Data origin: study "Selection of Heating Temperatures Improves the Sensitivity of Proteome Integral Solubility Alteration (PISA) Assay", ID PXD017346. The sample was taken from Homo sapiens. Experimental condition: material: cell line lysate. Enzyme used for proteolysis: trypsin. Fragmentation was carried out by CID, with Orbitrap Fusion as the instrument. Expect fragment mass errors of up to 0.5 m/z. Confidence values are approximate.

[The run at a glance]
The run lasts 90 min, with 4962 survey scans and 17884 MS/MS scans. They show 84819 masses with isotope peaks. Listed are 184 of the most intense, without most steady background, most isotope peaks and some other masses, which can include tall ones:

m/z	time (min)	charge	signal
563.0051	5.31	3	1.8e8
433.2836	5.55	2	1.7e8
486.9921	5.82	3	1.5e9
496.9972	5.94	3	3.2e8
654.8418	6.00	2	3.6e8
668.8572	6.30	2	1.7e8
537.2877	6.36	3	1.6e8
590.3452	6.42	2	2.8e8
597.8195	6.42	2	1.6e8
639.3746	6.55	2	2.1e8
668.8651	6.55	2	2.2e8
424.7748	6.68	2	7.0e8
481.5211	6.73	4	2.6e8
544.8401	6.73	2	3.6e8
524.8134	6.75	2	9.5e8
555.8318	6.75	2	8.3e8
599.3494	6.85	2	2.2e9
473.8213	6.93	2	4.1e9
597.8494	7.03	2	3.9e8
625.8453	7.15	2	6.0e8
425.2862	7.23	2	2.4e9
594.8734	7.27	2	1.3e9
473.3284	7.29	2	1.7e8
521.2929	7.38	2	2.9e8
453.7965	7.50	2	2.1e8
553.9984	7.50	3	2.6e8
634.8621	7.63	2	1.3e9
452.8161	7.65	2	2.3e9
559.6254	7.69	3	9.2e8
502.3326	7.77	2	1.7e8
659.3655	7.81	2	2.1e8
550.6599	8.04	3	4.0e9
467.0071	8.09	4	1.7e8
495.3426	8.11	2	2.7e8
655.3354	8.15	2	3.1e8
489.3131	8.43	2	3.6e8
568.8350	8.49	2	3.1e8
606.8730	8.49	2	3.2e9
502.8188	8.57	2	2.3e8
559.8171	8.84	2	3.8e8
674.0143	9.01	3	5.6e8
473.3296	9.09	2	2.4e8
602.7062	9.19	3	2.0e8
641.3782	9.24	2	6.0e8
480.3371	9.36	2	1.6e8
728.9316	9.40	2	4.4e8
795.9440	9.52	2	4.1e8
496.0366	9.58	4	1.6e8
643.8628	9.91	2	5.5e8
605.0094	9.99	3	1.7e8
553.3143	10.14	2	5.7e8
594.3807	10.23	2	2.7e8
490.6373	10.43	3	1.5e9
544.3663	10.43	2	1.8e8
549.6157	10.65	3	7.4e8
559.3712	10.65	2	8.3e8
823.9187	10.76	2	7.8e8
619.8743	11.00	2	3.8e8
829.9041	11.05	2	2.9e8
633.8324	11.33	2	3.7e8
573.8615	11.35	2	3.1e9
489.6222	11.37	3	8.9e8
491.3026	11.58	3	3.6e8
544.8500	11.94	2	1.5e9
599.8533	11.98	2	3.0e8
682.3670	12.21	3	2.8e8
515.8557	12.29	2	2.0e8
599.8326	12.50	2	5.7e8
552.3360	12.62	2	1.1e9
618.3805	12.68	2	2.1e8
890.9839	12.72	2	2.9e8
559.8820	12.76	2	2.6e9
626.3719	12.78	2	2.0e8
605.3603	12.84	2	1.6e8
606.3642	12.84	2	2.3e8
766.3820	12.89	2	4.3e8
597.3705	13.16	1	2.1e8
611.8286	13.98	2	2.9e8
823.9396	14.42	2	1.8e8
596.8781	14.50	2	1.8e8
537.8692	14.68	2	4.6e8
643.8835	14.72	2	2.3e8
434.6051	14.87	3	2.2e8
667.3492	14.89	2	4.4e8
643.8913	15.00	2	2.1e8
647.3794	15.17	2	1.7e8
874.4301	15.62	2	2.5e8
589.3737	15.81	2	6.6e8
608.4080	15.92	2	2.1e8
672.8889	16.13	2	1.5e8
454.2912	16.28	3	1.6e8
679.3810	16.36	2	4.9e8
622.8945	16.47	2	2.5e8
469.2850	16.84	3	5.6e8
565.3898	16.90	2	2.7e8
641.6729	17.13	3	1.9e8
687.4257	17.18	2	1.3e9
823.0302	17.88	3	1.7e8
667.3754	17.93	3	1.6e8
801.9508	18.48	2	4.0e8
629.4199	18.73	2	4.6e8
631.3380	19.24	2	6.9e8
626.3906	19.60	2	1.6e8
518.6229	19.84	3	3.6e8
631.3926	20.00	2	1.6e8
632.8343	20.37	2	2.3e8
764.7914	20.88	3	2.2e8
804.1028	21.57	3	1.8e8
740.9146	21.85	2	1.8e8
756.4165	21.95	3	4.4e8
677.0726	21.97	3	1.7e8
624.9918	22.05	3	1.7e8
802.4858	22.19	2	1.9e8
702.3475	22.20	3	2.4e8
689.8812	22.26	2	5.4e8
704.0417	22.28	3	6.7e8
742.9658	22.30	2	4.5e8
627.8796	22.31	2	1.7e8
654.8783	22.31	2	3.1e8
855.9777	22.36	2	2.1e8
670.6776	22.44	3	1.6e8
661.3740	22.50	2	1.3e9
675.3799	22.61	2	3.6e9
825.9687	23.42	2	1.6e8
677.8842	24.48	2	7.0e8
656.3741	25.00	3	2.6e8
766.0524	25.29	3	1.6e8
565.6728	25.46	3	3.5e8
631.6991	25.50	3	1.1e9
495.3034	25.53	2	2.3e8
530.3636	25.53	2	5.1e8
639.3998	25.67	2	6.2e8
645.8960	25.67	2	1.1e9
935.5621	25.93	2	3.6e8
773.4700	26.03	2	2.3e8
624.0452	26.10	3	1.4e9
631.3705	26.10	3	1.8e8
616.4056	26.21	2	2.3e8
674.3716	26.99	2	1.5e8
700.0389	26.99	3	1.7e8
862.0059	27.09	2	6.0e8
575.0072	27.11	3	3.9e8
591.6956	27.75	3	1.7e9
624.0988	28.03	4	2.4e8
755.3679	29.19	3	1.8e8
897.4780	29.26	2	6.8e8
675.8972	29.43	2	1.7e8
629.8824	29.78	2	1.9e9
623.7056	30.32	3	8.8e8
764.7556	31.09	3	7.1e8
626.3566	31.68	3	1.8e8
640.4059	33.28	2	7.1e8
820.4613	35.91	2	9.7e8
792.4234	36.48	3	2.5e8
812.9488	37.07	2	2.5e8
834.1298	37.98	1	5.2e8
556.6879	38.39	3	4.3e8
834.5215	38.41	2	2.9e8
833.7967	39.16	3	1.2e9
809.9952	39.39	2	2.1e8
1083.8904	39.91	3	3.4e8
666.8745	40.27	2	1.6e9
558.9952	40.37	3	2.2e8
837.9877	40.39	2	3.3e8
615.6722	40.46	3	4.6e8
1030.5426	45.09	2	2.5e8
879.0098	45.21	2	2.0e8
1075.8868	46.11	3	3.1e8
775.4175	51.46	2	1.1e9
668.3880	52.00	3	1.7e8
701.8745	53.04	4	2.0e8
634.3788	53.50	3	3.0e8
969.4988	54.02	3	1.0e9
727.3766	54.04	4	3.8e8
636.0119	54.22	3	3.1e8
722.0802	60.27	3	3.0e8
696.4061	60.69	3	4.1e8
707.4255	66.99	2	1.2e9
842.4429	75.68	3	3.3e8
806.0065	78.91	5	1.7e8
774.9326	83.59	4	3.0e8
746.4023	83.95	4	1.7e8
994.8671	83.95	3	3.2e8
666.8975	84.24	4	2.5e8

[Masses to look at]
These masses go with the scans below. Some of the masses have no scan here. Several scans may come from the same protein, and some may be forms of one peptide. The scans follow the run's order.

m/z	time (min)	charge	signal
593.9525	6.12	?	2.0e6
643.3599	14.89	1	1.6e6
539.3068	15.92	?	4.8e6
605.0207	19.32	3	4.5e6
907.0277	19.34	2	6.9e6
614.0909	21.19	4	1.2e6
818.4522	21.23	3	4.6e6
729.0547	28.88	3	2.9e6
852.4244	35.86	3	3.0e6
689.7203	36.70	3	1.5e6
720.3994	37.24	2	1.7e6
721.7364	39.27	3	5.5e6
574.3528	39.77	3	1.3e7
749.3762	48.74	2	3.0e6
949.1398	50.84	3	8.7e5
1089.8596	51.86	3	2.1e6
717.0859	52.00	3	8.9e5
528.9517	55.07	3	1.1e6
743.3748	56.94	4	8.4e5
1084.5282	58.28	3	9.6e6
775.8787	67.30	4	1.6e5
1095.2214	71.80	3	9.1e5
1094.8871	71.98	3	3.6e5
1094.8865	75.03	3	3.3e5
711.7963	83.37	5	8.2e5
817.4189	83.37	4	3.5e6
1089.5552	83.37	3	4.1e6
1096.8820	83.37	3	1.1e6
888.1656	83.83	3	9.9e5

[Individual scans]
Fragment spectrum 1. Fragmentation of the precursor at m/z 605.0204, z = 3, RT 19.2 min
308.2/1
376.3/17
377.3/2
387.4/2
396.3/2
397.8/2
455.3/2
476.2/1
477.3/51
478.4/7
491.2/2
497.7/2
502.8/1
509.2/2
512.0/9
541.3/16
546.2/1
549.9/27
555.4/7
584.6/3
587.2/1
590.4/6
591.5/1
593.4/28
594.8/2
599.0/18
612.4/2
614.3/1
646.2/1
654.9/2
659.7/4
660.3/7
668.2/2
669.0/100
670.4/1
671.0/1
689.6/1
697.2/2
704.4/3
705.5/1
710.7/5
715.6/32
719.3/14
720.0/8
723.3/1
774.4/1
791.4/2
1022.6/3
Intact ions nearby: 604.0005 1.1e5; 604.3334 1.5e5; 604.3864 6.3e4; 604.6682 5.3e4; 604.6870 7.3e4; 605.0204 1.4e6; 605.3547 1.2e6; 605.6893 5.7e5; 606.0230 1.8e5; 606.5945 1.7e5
Best candidate: (+229.16)-EPSATPPISNLTK(+229.16)
How sure: secure
Not ruled out: none in contention
From: CAP-Gly domain-containing linker protein 1 (CLIP1, P30622)
What each peak is:
y_1: 376.3
y_1 M+1: 377.3
b_7^2: 455.3
y_2: 477.3
y_2 M+1: 478.4
b_8^2: 512.0
y_8-NH3^2 or y_8-H2O^2: 541.3
y_8^2: 549.9
b_9^2: 555.4
y_3: 590.4
y_3 M+1: 591.5
precursor-H2O^3: 599.0
b_11^2: 669.0
y_4: 704.4
y_4 M+1: 705.5
b_5: 715.6
y_5: 791.4
b_8: 1022.6

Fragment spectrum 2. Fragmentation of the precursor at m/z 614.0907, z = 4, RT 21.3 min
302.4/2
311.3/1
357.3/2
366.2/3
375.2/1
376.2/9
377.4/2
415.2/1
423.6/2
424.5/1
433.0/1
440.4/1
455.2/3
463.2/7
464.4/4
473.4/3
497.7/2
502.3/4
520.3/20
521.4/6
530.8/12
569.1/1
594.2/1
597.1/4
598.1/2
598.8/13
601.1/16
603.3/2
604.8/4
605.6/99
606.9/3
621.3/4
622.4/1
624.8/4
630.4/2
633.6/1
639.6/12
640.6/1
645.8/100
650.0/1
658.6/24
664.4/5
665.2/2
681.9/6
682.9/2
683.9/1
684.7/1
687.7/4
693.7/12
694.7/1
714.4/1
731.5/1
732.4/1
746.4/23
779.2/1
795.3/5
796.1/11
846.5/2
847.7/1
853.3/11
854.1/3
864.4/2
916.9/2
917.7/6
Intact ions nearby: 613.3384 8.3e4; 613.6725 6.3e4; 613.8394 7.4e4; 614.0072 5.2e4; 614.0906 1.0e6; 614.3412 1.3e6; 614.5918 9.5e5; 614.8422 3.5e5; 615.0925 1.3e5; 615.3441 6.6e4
Best candidate: (+229.16)-RQSYDISIVAQVDQTGSK(+229.16)
How sure: secure
Not ruled out: none in contention
From: Histone-arginine methyltransferase CARM1 (CARM1, Q86X55)
What each peak is:
y_1: 376.2
y_1 M+1: 377.4
y_2: 463.2
y_3-H2O: 502.3
y_3: 520.3
y_3 M+1: 521.4
y_4: 621.3
y_4 M+1: 622.4
b_10^2: 681.9
b_4-H2O or b_11^2: 746.4
y_6-H2O: 846.5
y_6-H2O M+1: 847.7
b_13^2: 853.3
b_14^2: 916.9

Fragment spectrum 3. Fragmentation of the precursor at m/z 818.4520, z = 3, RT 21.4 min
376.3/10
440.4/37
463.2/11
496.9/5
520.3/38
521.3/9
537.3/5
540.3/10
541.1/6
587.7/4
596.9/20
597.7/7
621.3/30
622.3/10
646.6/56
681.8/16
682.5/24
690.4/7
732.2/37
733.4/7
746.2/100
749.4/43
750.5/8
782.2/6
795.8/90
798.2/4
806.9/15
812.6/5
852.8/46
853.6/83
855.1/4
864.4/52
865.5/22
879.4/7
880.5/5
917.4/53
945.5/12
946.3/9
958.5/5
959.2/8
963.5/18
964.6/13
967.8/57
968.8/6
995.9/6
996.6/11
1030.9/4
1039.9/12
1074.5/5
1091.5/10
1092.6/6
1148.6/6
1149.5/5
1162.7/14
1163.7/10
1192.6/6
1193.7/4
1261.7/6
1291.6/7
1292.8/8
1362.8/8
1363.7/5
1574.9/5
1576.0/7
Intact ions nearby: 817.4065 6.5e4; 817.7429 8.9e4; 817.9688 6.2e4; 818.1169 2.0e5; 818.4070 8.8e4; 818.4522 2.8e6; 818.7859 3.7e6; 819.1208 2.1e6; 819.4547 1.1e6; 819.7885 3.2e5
The same neutral mass as scan 2, in a different charge state and at about the same time. Recurring here: scan 2's b_10^2, b_13^2, y_1, y_2, y_3 and y_4.
Best candidate: (+229.16)-RQSYDISIVAQVDQTGSK(+229.16)
How sure: secure
Not ruled out: none in contention
From: Histone-arginine methyltransferase CARM1 (CARM1, Q86X55)
What each peak is:
y_1: 376.3
b_5^2: 440.4
y_2: 463.2
b_6^2: 496.9
y_3: 520.3
y_3 M+1: 521.3
b_7^2: 540.3
b_8^2: 596.9
y_4: 621.3
y_4 M+1: 622.3
b_9^2: 646.6
b_10^2: 681.8
b_11^2: 746.2
y_5: 749.4
y_5 M+1: 750.5
b_12^2: 795.8
precursor-H2O^3: 812.6
b_13^2: 852.8
y_6: 864.4
y_6 M+1: 865.5
b_5: 879.4
b_14^2: 917.4
y_7-H2O: 945.5
b_15-H2O^2: 958.5
y_7: 963.5
b_15^2: 967.8
b_16^2: 995.9
b_17^2: 1039.9
y_8-NH3: 1074.5
y_8: 1091.5
y_8 M+1: 1092.6
y_9: 1162.7
y_9 M+1: 1163.7
b_8: 1192.6
b_8 M+1: 1193.7
y_10: 1261.7
b_9: 1291.6
b_10: 1362.8
b_10 M+1: 1363.7
y_13: 1574.9

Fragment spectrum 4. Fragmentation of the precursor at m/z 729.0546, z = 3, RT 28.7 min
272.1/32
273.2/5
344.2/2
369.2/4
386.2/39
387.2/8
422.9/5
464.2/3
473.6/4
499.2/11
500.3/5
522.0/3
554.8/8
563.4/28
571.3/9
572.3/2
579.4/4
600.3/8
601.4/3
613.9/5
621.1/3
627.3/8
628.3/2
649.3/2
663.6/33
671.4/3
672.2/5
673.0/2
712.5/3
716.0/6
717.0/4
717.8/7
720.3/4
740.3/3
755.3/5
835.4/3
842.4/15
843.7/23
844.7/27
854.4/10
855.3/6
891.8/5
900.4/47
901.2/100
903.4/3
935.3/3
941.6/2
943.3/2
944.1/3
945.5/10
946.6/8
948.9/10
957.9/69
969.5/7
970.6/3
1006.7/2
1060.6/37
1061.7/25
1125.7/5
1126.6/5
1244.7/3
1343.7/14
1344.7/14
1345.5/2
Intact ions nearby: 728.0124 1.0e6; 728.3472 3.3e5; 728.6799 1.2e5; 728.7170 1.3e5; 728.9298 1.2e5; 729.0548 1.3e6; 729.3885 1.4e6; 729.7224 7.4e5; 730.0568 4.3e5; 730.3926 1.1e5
Best candidate: (+229.16)-QLEMLTDPSVSQQINPR
How sure: secure
Not ruled out: none in contention
From: HAUS augmin-like complex subunit 3 (HAUS3, Q68CZ6)
What each peak is:
y_2: 272.1
y_3-NH3: 369.2
y_3: 386.2
y_3 M+1: 387.2
y_4: 499.2
y_10^2: 563.4
b_8^2: 579.4
b_3: 600.3
b_3 M+1: 601.4
b_9-H2O^2: 613.9
y_5: 627.3
y_5 M+1: 628.3
b_10-H2O^2: 663.6
y_12^2: 671.4
b_11^2: 716.0
y_6: 755.3
y_7: 842.4
b_13^2: 843.7
b_14^2: 900.4
y_8: 941.6
b_6: 945.5
b_15-H2O^2 or b_15-NH3^2: 948.9
b_15^2: 957.9
b_7: 1060.6
b_7 M+1: 1061.7
y_10: 1125.7
b_9: 1244.7
b_10: 1343.7
b_10 M+1: 1344.7

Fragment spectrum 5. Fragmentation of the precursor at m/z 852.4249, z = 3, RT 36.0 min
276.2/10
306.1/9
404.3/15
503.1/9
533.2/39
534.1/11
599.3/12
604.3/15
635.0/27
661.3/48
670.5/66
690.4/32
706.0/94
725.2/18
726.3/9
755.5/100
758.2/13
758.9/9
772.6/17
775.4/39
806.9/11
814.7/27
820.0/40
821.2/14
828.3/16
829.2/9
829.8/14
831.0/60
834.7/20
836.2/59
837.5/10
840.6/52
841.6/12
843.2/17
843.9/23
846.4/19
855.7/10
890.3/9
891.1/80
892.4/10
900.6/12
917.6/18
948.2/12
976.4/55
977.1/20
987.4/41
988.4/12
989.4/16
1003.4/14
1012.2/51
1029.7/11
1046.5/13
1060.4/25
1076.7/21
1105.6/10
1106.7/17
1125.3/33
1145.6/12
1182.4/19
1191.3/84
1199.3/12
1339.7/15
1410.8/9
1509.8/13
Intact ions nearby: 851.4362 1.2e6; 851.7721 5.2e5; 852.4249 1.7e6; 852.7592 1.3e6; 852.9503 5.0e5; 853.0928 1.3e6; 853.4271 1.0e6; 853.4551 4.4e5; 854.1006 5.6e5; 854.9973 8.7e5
Best candidate: (+229.16)-MEAEPAEPLAAAVEAANGAEQTR
How sure: secure
Not ruled out: none in contention
From: Smoothelin (SMTN, P53814)
What each peak is:
y_2: 276.2
y_3: 404.3
y_4: 533.2
y_4 M+1: 534.1
y_5: 604.3
y_6: 661.3
b_11^2: 670.5
b_4: 690.4
b_12^2: 706.0
b_13^2: 755.5
y_7: 775.4
b_14^2: 820.0
y_8: 846.4
b_15^2: 855.7
b_16^2: 891.1
b_17^2: 948.2
b_18^2: 976.4
b_7: 987.4
b_7 M+1: 988.4
b_19^2: 1012.2
y_10: 1046.5
b_20^2: 1076.7
y_11: 1145.6
b_22^2: 1191.3
b_11: 1339.7
b_12: 1410.8
b_13: 1509.8

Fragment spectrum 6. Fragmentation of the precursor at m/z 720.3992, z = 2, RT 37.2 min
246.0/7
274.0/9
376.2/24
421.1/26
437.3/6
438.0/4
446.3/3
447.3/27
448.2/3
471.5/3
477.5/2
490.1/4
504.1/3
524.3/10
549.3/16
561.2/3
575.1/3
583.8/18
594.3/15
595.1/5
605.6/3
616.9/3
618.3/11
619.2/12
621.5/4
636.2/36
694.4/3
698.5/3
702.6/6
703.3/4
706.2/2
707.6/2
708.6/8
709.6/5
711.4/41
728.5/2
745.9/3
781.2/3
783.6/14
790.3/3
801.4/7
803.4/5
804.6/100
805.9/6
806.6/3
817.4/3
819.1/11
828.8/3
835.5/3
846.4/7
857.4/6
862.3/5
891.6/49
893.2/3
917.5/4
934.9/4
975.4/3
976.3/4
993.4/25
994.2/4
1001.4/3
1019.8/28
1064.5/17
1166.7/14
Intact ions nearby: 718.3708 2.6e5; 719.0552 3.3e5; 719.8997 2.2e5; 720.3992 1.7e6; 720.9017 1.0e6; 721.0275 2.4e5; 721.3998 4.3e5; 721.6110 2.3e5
Best candidate: C(+57.02)LFQSPLFAK(+229.16)
How sure: secure
Not ruled out: none in contention
From: Histone-arginine methyltransferase CARM1 (CARM1, Q86X55)
What each peak is:
a_2: 246.0
b_2: 274.0
y_1: 376.2
b_3: 421.1
y_6^2: 446.3
y_2: 447.3
y_2 M+1: 448.2
b_4: 549.3
y_8^2: 583.8
y_3: 594.3
y_3 M+1: 595.1
b_5-H2O: 618.3
b_5-NH3: 619.2
b_5: 636.2
y_4: 707.6
precursor-H2O^2: 711.4
y_5: 804.6
b_7: 846.4
y_6: 891.6
b_8-H2O: 975.4
b_8: 993.4
y_7: 1019.8
b_9: 1064.5
y_8: 1166.7

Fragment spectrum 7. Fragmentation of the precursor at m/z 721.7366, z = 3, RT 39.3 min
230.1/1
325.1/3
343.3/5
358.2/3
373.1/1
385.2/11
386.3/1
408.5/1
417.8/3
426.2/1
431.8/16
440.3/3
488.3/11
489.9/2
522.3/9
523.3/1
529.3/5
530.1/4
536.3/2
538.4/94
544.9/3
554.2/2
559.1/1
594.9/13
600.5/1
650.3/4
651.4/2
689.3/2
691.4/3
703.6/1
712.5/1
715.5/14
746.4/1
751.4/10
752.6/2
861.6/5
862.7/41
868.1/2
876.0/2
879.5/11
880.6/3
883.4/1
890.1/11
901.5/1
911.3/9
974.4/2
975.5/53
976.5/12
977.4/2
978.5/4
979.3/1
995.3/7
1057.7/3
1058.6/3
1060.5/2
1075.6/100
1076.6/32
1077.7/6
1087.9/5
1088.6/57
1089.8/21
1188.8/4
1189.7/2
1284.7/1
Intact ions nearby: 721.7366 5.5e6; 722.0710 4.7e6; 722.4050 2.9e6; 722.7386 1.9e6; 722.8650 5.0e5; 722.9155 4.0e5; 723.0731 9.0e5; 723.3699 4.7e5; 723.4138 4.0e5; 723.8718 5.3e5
Best candidate: (+229.16)-IPC(+57.02)DFLIPVQTQHPIR
How sure: secure
Not ruled out: none in contention
From: Glucose-6-phosphate isomerase (GPI, P06744)
What each peak is:
b_1: 343.3
b_4^2: 358.2
y_3: 385.2
y_3 M+1: 386.3
b_5^2: 431.8
b_6^2: 488.3
y_4: 522.3
y_4 M+1: 523.3
y_9-H2O^2: 529.3
y_9^2: 538.4
b_7^2: 544.9
y_10^2: 594.9
y_5: 650.3
y_5 M+1: 651.4
b_4: 715.5
y_6: 751.4
y_6 M+1: 752.6
y_14^2: 862.7
y_7: 879.5
y_7 M+1: 880.6
b_13^2: 890.1
y_15^2: 911.3
b_6: 975.5
b_6 M+1: 976.5
y_8: 978.5
y_8 M+1: 979.3
b_15^2: 995.3
y_9-H2O: 1057.7
y_9-NH3: 1058.6
y_9: 1075.6
y_9 M+1: 1076.6
b_7: 1088.6
b_7 M+1: 1089.8
y_10: 1188.8
y_10 M+1: 1189.7
b_9: 1284.7

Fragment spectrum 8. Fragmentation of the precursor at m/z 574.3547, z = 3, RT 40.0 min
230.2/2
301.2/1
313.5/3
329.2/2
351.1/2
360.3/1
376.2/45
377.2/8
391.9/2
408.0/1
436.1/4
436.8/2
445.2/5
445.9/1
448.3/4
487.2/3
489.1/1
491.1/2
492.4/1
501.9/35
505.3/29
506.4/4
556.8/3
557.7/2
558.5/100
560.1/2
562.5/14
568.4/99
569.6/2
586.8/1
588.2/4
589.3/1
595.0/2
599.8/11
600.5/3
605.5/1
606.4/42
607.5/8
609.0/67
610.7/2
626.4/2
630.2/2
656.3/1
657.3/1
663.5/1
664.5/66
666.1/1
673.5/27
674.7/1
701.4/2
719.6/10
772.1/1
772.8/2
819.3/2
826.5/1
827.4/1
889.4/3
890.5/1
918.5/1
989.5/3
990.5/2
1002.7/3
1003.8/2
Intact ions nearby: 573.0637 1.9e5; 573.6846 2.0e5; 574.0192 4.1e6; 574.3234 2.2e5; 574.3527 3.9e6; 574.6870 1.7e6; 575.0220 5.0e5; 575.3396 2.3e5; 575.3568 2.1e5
Best candidate: (+229.16)-SISITSALLTEK(+229.16)
How sure: secure
Not ruled out: none in contention
From: CAP-Gly domain-containing linker protein 1 (CLIP1, P30622)
What each peak is:
y_1: 376.2
y_1 M+1: 377.2
b_7^2: 445.2
b_8^2: 501.9
y_2: 505.3
y_2 M+1: 506.4
b_9^2: 558.5
precursor-H2O^3: 568.4
y_3-H2O: 588.2
y_3-H2O M+1: 589.3
b_10-H2O^2: 599.8
y_3: 606.4
y_3 M+1: 607.5
b_10^2: 609.0
b_11-H2O^2: 664.5
b_11^2: 673.5
y_4: 719.6
b_7: 889.4
b_7 M+1: 890.5
b_8: 1002.7
b_8 M+1: 1003.8

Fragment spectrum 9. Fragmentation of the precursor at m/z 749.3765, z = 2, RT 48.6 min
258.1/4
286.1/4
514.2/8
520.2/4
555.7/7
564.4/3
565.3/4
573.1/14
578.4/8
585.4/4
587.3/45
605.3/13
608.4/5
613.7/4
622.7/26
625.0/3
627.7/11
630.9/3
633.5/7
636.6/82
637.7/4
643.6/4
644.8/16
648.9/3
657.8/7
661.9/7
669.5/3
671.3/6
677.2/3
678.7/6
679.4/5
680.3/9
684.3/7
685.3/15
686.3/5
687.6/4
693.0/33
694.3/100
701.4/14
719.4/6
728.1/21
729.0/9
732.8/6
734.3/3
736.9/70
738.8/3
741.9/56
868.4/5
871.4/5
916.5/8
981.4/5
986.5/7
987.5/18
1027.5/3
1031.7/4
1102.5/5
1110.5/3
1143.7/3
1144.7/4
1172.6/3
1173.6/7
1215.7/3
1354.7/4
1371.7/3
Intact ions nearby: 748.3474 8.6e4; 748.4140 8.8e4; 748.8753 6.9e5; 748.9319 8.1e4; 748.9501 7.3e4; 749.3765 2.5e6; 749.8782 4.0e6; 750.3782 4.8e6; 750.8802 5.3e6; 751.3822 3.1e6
Best candidate: not identified

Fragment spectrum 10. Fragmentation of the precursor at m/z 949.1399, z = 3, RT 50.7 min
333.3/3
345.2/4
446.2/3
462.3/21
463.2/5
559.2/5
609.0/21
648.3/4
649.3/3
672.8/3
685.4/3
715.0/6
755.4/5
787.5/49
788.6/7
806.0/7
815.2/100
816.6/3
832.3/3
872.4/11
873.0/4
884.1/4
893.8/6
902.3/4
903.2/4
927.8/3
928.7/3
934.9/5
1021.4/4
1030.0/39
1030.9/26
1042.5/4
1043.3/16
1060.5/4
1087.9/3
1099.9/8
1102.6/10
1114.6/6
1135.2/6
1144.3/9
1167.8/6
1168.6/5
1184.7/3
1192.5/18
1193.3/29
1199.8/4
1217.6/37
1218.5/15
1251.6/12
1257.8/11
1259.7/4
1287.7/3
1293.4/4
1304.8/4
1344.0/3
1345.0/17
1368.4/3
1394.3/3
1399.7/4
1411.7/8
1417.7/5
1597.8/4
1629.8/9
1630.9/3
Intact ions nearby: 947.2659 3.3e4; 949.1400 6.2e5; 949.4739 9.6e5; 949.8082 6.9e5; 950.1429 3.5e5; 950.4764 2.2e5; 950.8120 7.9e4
Best candidate: (+229.16)-DTILDWEDSLPDRDLALADEASR
How sure: secure
Not ruled out: none in contention
From: NAD-dependent protein deacylase sirtuin-6 (SIRT6, Q8N6T7)
What each peak is:
y_3: 333.3
b_1: 345.2
b_2: 446.2
y_4: 462.3
y_4 M+1: 463.2
y_11^2: 609.0
y_6: 648.3
y_13^2: 715.0
b_5: 787.5
b_5 M+1: 788.6
y_15^2: 815.2
y_16^2: 872.4
y_18^2: 1030.0
y_10-H2O: 1042.5
b_16^2: 1043.3
y_10: 1060.5
b_7: 1102.6
y_20^2: 1144.3
b_19^2: 1192.5
b_8: 1217.6
b_8 M+1: 1218.5
y_22^2: 1251.6
b_9: 1304.8
b_10-H2O: 1399.7
y_13-NH3: 1411.7
b_10: 1417.7
b_12: 1629.8
b_12 M+1: 1630.9

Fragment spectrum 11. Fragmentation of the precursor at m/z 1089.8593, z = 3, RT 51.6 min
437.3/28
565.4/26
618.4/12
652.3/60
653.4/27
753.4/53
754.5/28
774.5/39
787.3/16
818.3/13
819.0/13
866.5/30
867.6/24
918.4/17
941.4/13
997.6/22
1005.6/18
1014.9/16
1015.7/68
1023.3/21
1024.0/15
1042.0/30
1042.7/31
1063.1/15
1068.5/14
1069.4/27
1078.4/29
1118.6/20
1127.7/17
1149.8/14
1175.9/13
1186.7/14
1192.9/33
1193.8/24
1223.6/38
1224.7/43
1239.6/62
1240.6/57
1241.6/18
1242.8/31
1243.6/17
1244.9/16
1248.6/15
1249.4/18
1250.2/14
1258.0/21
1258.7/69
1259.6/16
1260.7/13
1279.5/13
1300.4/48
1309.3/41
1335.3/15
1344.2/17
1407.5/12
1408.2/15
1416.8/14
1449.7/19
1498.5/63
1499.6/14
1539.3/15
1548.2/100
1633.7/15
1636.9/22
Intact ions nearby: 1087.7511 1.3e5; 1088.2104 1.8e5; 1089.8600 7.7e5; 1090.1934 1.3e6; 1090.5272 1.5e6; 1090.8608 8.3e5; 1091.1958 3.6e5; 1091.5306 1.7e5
Best candidate: (+229.16)-PYQGVGSSSM(+15.99)PLWDFQGSTMLTSQYVR
How sure: favoured
Not ruled out: (+229.16)-PYQGVGSSSMPLWDFQGSTM(+15.99)LTSQYVR - outside chance
From: Vesicular integral-membrane protein VIP36 (LMAN2, Q12907)
What each peak is under the best match:
y_3: 437.3
y_4: 565.4
b_3: 618.4
y_5: 652.3
y_5 M+1: 653.4
y_6: 753.4
y_6 M+1: 754.5
b_5: 774.5
y_7: 866.5
b_7: 918.4
y_8: 997.6
b_8: 1005.6
y_17^2: 1014.9
b_17^2: 1042.0
y_20^2: 1175.9
b_10: 1239.6
b_10 M+1: 1240.6
y_11: 1242.8
y_11 M+1: 1243.6
b_21^2: 1258.0
b_12: 1449.7

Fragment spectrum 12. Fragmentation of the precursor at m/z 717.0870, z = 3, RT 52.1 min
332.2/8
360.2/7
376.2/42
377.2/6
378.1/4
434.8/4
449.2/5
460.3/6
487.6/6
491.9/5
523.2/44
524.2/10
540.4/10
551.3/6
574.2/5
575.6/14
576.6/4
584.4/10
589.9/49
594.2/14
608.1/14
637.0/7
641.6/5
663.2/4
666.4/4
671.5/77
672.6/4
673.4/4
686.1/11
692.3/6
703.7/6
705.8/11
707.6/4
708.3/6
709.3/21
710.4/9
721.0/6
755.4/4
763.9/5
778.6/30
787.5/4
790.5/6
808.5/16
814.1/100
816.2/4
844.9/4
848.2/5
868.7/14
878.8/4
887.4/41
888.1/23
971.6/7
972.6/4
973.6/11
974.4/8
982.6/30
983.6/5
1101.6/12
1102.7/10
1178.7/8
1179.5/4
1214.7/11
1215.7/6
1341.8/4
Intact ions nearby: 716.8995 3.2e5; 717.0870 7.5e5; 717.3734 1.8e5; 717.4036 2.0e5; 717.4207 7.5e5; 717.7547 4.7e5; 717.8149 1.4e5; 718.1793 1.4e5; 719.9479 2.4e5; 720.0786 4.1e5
Best candidate: (+229.16)-LGINQINPVYVDAFK(+229.16)
How sure: secure
Not ruled out: none in contention
From: Cysteine protease ATG4A (ATG4A, Q8WYN0)
What each peak is:
y_1: 376.2
y_1 M+1: 377.2
b_7^2: 491.9
y_2: 523.2
y_2 M+1: 524.2
b_8^2: 540.4
y_8^2: 584.4
b_9^2: 589.9
y_3: 594.2
b_10^2: 671.5
y_4-NH3: 692.3
y_4: 709.3
y_4 M+1: 710.4
b_11^2: 721.0
b_5: 755.4
b_12^2: 778.6
y_5: 808.5
b_13^2: 814.1
b_6: 868.7
b_14^2: 887.4
y_6: 971.6
y_6 M+1: 972.6
b_7: 982.6
b_7 M+1: 983.6
b_9: 1178.7
b_10: 1341.8

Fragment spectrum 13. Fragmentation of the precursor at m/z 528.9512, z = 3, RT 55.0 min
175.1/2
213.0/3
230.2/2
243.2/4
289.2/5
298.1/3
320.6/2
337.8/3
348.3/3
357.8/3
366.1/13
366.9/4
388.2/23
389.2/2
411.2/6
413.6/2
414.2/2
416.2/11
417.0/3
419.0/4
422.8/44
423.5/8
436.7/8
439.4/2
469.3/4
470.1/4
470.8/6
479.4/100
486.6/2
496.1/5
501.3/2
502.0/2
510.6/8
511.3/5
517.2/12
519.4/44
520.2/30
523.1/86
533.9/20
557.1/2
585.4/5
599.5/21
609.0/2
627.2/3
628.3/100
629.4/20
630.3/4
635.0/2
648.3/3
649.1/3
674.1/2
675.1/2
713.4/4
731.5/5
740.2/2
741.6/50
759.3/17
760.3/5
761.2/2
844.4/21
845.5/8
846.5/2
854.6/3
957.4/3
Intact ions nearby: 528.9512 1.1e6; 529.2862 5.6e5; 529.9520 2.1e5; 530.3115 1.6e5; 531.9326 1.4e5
Best candidate: (+229.16)-WPDLLT(-18.01)EMVNR
How sure: probable
Not ruled out: none in contention
From: Exportin-2 (CSE1L, P55060)
What each peak is:
y_1: 175.1
y_2: 289.2
y_6^2: 366.1
y_3: 388.2
y_3 M+1: 389.2
b_1: 416.2
b_1 M+1: 417.0
y_7^2: 422.8
b_6^2: 469.3
y_8^2: 479.4
y_4: 519.4
precursor-H2O^3: 523.1
b_7^2: 533.9
y_10^2: 585.4
b_8^2: 599.5
b_3: 628.3
b_3 M+1: 629.4
y_5: 648.3
y_6: 731.5
y_7: 844.4
y_7 M+1: 845.5
b_5: 854.6
y_8: 957.4

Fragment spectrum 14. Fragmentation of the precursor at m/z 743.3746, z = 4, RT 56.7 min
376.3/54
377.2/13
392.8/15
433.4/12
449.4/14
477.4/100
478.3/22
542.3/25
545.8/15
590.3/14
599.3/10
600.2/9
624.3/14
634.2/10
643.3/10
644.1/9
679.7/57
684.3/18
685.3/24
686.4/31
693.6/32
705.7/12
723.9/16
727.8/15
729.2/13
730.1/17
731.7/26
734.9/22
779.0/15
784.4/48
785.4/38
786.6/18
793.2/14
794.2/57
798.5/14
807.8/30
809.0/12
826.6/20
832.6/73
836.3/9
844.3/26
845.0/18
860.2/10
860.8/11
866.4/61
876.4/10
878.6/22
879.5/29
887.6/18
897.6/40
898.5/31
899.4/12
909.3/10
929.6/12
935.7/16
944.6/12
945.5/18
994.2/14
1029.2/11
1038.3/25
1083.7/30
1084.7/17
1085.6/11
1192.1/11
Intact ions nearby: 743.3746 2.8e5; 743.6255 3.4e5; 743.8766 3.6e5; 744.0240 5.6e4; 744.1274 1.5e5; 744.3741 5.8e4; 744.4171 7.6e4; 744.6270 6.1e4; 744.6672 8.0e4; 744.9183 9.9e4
Best candidate: (+229.16)-LQTLVLWNC(+57.02)DITSDGC(+57.02)C(+57.02)DLTK(+229.16)
How sure: secure
Not ruled out: none in contention
From: NACHT, LRR and PYD domains-containing protein 2 (NLRP2, Q9NX02)
What each peak is:
y_1: 376.3
y_1 M+1: 377.2
y_5^2: 433.4
y_2: 477.4
y_2 M+1: 478.3
y_3: 590.3
b_4: 685.3
y_10^2: 693.6
b_5: 784.4
b_6-H2O: 879.5
b_13^2 or y_13^2: 887.6
b_6: 897.6
y_14^2: 944.6
b_7: 1083.7
b_7 M+1: 1084.7

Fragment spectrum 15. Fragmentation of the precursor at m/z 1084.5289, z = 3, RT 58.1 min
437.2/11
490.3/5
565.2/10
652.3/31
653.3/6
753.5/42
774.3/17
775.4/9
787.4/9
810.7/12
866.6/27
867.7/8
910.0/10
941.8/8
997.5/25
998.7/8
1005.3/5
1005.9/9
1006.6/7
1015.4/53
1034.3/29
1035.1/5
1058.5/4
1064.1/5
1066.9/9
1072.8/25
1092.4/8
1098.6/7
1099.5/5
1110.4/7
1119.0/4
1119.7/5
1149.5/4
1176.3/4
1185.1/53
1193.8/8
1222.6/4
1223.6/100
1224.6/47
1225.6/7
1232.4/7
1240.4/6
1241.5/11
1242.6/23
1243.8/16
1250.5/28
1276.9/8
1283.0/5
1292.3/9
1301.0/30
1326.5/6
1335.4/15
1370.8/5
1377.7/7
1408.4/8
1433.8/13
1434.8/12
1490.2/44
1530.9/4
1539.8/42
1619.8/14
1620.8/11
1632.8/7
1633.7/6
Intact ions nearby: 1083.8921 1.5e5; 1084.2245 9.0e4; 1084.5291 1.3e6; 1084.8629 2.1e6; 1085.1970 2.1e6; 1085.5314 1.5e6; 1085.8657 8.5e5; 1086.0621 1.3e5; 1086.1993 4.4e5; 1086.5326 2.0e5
Best candidate: (+229.16)-PYQGVGSSSMPLWDFQGSTMLTSQYVR
How sure: secure
Not ruled out: none in contention
From: Vesicular integral-membrane protein VIP36 (LMAN2, Q12907)
What each peak is:
y_3: 437.2
b_2: 490.3
y_4: 565.2
y_5: 652.3
y_5 M+1: 653.3
y_6: 753.5
b_5: 774.3
b_5 M+1: 775.4
b_13^2: 810.7
y_7: 866.6
y_7 M+1: 867.7
y_15^2: 910.0
b_15^2: 941.8
y_8: 997.5
b_16^2 or y_17-H2O^2: 1005.9
y_17^2: 1015.4
b_17^2: 1034.3
b_9: 1092.4
y_9: 1098.6
y_9 M+1: 1099.5
b_19-H2O^2: 1119.0
b_20^2: 1193.8
b_10: 1223.6
b_10 M+1: 1224.6
y_11: 1242.6
y_11 M+1: 1243.8
b_21^2: 1250.5
b_22^2: 1301.0
b_23-H2O^2: 1335.4
y_12: 1370.8
b_24^2: 1408.4
b_12: 1433.8
b_12 M+1: 1434.8
b_25^2: 1490.2
b_13: 1619.8
b_13 M+1: 1620.8
y_14: 1632.8
y_14 M+1: 1633.7

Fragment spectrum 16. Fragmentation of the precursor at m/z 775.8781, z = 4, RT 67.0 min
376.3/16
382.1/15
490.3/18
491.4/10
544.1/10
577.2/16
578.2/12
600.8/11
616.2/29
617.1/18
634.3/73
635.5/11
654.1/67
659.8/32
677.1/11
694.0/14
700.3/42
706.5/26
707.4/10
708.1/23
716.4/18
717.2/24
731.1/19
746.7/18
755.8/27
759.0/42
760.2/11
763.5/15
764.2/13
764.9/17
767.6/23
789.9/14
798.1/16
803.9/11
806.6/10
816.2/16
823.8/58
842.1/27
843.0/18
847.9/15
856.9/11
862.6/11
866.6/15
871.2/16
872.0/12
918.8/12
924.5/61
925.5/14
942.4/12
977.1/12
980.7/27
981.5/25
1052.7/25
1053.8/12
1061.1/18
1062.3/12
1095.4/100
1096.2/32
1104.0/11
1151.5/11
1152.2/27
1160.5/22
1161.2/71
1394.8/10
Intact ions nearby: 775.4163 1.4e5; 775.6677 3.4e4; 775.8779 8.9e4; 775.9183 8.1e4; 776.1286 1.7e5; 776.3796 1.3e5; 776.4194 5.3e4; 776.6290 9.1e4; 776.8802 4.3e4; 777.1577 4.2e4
Best candidate: (+229.16)-SQDDQHM(+15.99)LPFWTDLC(+57.02)SIFGSNK(+229.16)
How sure: secure
Not ruled out: none in contention
From: NACHT, LRR and PYD domains-containing protein 2 (NLRP2, Q9NX02)
What each peak is:
y_1: 376.3
y_2: 490.3
y_3: 577.2
b_8^2: 600.8
y_4: 634.3
y_5-H2O: 763.5
b_11^2: 816.2
b_12^2: 866.6
b_14^2: 980.7
b_16^2: 1104.0
b_17^2: 1160.5

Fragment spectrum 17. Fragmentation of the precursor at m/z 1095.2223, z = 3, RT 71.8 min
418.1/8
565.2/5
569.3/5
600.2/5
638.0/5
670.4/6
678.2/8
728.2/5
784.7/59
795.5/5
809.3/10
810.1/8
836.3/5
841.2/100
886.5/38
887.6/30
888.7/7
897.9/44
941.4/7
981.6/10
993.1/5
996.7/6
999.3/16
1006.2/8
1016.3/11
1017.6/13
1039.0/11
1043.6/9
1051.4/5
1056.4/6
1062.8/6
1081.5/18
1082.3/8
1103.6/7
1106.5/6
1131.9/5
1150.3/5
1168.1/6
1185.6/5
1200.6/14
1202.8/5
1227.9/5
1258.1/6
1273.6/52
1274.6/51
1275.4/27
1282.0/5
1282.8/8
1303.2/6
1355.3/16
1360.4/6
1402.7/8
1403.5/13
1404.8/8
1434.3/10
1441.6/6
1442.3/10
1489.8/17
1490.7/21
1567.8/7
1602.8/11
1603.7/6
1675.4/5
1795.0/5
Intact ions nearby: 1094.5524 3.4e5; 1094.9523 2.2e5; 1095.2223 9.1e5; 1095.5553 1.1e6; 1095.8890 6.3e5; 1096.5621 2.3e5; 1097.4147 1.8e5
Best candidate: (+229.16)-VEEVSLPEQVDIIISEPM(+15.99)GYMLFNER selected as M+1
How sure: favoured
Not ruled out: (+229.16)-VEEVSLPEQVDIIISEPMGYM(+15.99)LFNER selected as M+1 - outside chance
From: Histone-arginine methyltransferase CARM1 (CARM1, Q86X55)
What each peak is under the best match:
y_3: 418.1
y_4: 565.2
b_3-H2O: 569.3
b_12^2: 784.7
y_6: 809.3
b_13^2: 841.2
b_6: 886.5
b_14^2: 897.9
b_16-H2O^2: 996.7
y_10: 1273.6
y_10 M+1: 1274.6
b_21^2: 1303.2
y_11: 1402.7
y_12: 1489.8
b_24^2: 1490.7
b_12: 1567.8
y_13: 1602.8
y_13 M+1: 1603.7

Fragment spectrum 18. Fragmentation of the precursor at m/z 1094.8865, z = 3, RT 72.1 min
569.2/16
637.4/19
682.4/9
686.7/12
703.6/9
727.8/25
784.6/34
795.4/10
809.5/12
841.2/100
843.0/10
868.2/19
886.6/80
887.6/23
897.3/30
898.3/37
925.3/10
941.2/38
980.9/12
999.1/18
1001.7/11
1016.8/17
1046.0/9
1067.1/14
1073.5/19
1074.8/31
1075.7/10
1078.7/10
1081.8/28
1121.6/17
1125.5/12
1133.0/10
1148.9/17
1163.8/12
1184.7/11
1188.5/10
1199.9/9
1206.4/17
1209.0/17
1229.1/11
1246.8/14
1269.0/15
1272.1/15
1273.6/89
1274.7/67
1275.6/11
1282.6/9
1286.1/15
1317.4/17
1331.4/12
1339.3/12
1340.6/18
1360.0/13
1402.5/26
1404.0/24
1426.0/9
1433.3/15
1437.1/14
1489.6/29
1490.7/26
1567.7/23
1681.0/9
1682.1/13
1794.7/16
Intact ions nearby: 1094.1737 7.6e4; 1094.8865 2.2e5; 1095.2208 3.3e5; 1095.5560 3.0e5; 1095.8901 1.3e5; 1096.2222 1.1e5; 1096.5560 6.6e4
Best candidate: (+229.16)-VEEVSLPEQVDIIISEPM(+15.99)GYMLFNER
How sure: favoured
Not ruled out: (+229.16)-VEEVSLPEQVDIIISEPMGYM(+15.99)LFNER - outside chance
From: Histone-arginine methyltransferase CARM1 (CARM1, Q86X55)
What each peak is under the best match:
y_10^2: 637.4
b_12^2: 784.6
y_6: 809.5
b_13^2: 841.2
b_6: 886.6
b_6 M+1: 887.6
b_15^2: 941.2
y_21-H2O^2: 1246.8
y_10: 1273.6
y_10 M+1: 1274.7
b_22^2: 1360.0
y_11: 1402.5
b_23^2: 1433.3
y_12: 1489.6
y_12 M+1: 1490.7
b_12: 1567.7
b_13: 1681.0

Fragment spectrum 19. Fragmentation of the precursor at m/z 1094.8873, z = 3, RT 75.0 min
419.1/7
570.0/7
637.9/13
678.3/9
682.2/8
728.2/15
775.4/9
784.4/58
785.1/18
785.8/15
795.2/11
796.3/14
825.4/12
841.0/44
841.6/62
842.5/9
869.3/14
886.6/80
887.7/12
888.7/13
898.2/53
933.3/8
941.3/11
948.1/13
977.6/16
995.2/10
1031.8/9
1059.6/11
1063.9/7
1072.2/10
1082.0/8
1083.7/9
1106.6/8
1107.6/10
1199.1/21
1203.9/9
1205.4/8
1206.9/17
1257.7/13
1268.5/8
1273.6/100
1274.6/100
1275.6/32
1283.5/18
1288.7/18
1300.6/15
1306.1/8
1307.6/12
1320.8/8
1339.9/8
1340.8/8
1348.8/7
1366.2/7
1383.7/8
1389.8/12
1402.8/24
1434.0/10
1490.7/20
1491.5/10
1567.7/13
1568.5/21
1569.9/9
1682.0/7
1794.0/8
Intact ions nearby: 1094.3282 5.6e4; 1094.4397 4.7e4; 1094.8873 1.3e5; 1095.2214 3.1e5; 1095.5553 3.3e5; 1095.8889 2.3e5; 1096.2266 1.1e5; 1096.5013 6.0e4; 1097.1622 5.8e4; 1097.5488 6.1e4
Best candidate: (+229.16)-VEEVSLPEQVDIIISEPMGYM(+15.99)LFNER
How sure: favoured
Not ruled out: (+229.16)-VEEVSLPEQVDIIISEPM(+15.99)GYMLFNER - outside chance
From: Histone-arginine methyltransferase CARM1 (CARM1, Q86X55)
What each peak is under the best match:
y_5: 678.3
b_12^2: 784.4
y_6: 825.4
b_13^2: 841.0
b_6: 886.6
b_6 M+1: 887.7
b_14-H2O^2: 888.7
b_15^2: 941.3
y_20^2: 1199.1
y_10: 1273.6
y_10 M+1: 1274.6
b_10: 1339.9
b_10 M+1: 1340.8
y_23^2: 1348.8
y_11: 1402.8
b_24^2: 1490.7
b_12: 1567.7
b_14: 1794.0

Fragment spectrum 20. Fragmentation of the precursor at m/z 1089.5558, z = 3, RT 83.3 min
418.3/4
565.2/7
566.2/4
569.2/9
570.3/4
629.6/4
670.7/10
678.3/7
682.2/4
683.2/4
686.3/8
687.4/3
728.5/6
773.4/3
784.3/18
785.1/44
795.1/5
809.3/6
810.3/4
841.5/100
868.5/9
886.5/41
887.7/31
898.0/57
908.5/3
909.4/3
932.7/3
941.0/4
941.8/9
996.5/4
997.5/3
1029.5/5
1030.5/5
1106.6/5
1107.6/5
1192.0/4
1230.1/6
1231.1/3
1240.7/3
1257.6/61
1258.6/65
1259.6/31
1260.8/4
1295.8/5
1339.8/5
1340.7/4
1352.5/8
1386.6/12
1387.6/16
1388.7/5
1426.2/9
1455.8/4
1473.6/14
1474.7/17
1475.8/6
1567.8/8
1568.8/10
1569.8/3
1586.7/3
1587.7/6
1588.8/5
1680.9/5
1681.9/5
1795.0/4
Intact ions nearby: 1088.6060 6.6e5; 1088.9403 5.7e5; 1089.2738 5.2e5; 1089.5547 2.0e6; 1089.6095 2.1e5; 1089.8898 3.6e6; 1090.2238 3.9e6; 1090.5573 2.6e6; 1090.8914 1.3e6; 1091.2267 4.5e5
Best candidate: (+229.16)-VEEVSLPEQVDIIISEPMGYMLFNER
How sure: secure
Not ruled out: none in contention
From: Histone-arginine methyltransferase CARM1 (CARM1, Q86X55)
What each peak is:
y_3: 418.3
y_4: 565.2
y_4 M+1: 566.2
b_3-H2O: 569.2
b_3-H2O M+1: 570.3
y_5: 678.3
b_4: 686.3
b_4 M+1: 687.4
b_5: 773.4
y_6: 809.3
y_6 M+1: 810.3
b_6-H2O: 868.5
b_6: 886.5
b_14^2: 898.0
b_15^2: 941.0
b_16-H2O^2: 996.5
y_8: 1029.5
b_9: 1240.7
y_10: 1257.6
b_10: 1339.8
y_11: 1386.6
y_12: 1473.6
b_12: 1567.8
y_13: 1586.7
b_13: 1680.9
b_13 M+1: 1681.9

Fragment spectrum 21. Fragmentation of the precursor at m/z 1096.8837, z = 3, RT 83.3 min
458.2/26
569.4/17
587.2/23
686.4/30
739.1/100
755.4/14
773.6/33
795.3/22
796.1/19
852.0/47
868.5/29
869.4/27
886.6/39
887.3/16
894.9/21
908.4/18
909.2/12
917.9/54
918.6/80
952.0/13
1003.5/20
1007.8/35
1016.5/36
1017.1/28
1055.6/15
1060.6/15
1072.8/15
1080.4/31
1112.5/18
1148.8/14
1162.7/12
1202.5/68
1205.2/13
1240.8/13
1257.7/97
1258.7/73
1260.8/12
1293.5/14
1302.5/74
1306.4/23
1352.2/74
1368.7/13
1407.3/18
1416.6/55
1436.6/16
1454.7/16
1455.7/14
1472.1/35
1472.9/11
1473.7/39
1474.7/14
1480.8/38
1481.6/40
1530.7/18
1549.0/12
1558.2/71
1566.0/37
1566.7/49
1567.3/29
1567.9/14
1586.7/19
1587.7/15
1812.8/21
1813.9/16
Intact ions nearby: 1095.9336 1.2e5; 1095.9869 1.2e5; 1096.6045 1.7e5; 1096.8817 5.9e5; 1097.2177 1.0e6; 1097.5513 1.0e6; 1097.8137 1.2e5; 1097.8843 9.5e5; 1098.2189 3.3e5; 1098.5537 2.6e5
Best candidate: no peptide assigned

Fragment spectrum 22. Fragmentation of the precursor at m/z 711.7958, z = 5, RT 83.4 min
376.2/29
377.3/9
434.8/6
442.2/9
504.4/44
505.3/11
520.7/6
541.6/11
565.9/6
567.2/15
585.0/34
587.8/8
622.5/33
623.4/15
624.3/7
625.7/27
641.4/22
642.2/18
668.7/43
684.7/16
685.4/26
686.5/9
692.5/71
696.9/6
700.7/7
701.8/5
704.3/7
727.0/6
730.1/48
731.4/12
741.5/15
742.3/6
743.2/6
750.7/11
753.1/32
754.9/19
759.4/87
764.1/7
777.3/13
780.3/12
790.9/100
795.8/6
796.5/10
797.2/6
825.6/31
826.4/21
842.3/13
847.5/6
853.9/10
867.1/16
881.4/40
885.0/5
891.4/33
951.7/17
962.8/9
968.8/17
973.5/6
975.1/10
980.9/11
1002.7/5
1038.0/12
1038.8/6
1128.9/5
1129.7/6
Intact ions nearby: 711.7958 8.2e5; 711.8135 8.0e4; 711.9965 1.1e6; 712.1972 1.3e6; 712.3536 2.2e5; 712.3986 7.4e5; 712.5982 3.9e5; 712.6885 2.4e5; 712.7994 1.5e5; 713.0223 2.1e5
Best candidate: (+229.16)-LHAGPEPQALPAFSDLEALSLSTLYSLQK(+229.16)
How sure: secure
Not ruled out: none in contention
From: RING finger protein unkempt homolog (UNK, Q9C0B0)
What each peak is:
y_1: 376.2
y_1 M+1: 377.3
y_2: 504.4
y_2 M+1: 505.3
y_7^2: 541.6
b_9^2: 565.9
y_8^2: 585.0
b_10^2: 622.5
y_9^2: 641.4
y_4: 704.3
y_11^2: 741.5
b_15^2: 881.4
b_18^2: 1038.0

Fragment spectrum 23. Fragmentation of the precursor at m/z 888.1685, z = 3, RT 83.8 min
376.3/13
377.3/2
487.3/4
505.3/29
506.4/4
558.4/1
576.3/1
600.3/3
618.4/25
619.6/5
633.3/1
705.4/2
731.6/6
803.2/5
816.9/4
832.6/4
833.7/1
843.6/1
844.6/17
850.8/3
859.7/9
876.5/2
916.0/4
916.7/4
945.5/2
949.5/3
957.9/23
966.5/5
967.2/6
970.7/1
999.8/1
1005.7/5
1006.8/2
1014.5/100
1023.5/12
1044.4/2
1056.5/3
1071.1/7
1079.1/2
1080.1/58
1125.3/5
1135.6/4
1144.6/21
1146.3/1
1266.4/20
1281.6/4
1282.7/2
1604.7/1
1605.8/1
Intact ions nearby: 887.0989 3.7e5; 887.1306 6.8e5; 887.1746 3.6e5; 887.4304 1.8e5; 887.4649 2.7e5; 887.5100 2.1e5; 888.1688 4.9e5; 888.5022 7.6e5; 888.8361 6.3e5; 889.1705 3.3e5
Best candidate: FLESVEGNQNYPLLLLTLLEK(+229.16)
How sure: secure
Not ruled out: none in contention
From: Exportin-2 (CSE1L, P55060)
What each peak is:
y_1: 376.3
y_1 M+1: 377.3
y_2-H2O: 487.3
y_2: 505.3
y_2 M+1: 506.4
y_3-H2O: 600.3
y_3: 618.4
y_3 M+1: 619.6
b_6: 705.4
y_4: 731.6
b_14^2: 803.2
y_5: 832.6
y_5 M+1: 833.7
b_15^2: 859.7
b_8: 876.5
b_16^2: 916.0
b_17-H2O^2 or b_17-NH3^2: 957.9
b_17^2: 966.5
b_18-H2O^2: 1014.5
b_18^2: 1023.5
y_16^2: 1044.4
b_20^2: 1144.6
b_11: 1281.6
b_11 M+1: 1282.7

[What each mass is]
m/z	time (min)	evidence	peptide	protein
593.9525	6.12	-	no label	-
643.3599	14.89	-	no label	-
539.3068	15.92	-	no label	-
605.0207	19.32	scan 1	(+229.16)-EPSATPPISNLTK(+229.16)	CLIP1
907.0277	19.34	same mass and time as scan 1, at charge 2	(+229.16)-EPSATPPISNLTK(+229.16)	CLIP1
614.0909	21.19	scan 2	(+229.16)-RQSYDISIVAQVDQTGSK(+229.16)	CARM1
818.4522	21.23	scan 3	(+229.16)-RQSYDISIVAQVDQTGSK(+229.16)	CARM1
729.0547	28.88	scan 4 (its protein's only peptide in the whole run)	(+229.16)-QLEMLTDPSVSQQINPR	HAUS3 (rests on one peptide)
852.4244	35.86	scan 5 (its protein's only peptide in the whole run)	(+229.16)-MEAEPAEPLAAAVEAANGAEQTR	SMTN (rests on one peptide)
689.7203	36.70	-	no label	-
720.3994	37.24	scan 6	C(+57.02)LFQSPLFAK(+229.16)	CARM1
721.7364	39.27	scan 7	(+229.16)-IPC(+57.02)DFLIPVQTQHPIR	GPI
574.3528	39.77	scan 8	(+229.16)-SISITSALLTEK(+229.16)	CLIP1
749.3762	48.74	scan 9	no label	-
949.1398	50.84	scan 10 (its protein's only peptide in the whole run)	(+229.16)-DTILDWEDSLPDRDLALADEASR	SIRT6 (rests on one peptide)
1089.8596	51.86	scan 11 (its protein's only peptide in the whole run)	(+229.16)-PYQGVGSSSM(+15.99)PLWDFQGSTMLTSQYVR (site uncertain)	LMAN2 (rests on one peptide)
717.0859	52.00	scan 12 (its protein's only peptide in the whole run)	(+229.16)-LGINQINPVYVDAFK(+229.16)	ATG4A (rests on one peptide)
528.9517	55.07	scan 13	(+229.16)-WPDLLT(-18.01)EMVNR	CSE1L
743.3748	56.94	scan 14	(+229.16)-LQTLVLWNC(+57.02)DITSDGC(+57.02)C(+57.02)DLTK(+229.16)	NLRP2
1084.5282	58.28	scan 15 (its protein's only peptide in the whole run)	(+229.16)-PYQGVGSSSMPLWDFQGSTMLTSQYVR	LMAN2 (rests on one peptide)
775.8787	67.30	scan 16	(+229.16)-SQDDQHM(+15.99)LPFWTDLC(+57.02)SIFGSNK(+229.16)	NLRP2
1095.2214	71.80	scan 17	(+229.16)-VEEVSLPEQVDIIISEPM(+15.99)GYMLFNER selected as M+1 (site uncertain)	CARM1
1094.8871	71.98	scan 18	(+229.16)-VEEVSLPEQVDIIISEPM(+15.99)GYMLFNER (site uncertain)	CARM1
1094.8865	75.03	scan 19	(+229.16)-VEEVSLPEQVDIIISEPMGYM(+15.99)LFNER (site uncertain)	CARM1
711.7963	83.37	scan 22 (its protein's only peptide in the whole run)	(+229.16)-LHAGPEPQALPAFSDLEALSLSTLYSLQK(+229.16)	UNK (rests on one peptide)
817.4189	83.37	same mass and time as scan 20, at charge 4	(+229.16)-VEEVSLPEQVDIIISEPMGYMLFNER	CARM1
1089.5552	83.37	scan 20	(+229.16)-VEEVSLPEQVDIIISEPMGYMLFNER	CARM1
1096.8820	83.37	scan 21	no label	-
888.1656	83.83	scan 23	FLESVEGNQNYPLLLLTLLEK(+229.16)	CSE1L

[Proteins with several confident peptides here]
- Scans 1 and 8: 2 peptides of CAP-Gly domain-containing linker protein 1 (CLIP1, P30622). These scans cover residues 178-190 and 1234-1245 of its 1438 residues.
- Scans 2, 3, 6, 17, 18, 19 and 20: 3 peptides of Histone-arginine methyltransferase CARM1 (CARM1, Q86X55). These scans cover residues 242-267, 420-429 and 445-462 of its 608 residues.
- Scans 13 and 23: 2 peptides of Exportin-2 (CSE1L, P55060). These scans cover residues 32-52 and 127-137 of its 971 residues.
- Scans 14 and 16: 2 peptides of NACHT, LRR and PYD domains-containing protein 2 (NLRP2, Q9NX02). These scans cover residues 678-699 and 899-919 of its 1062 residues.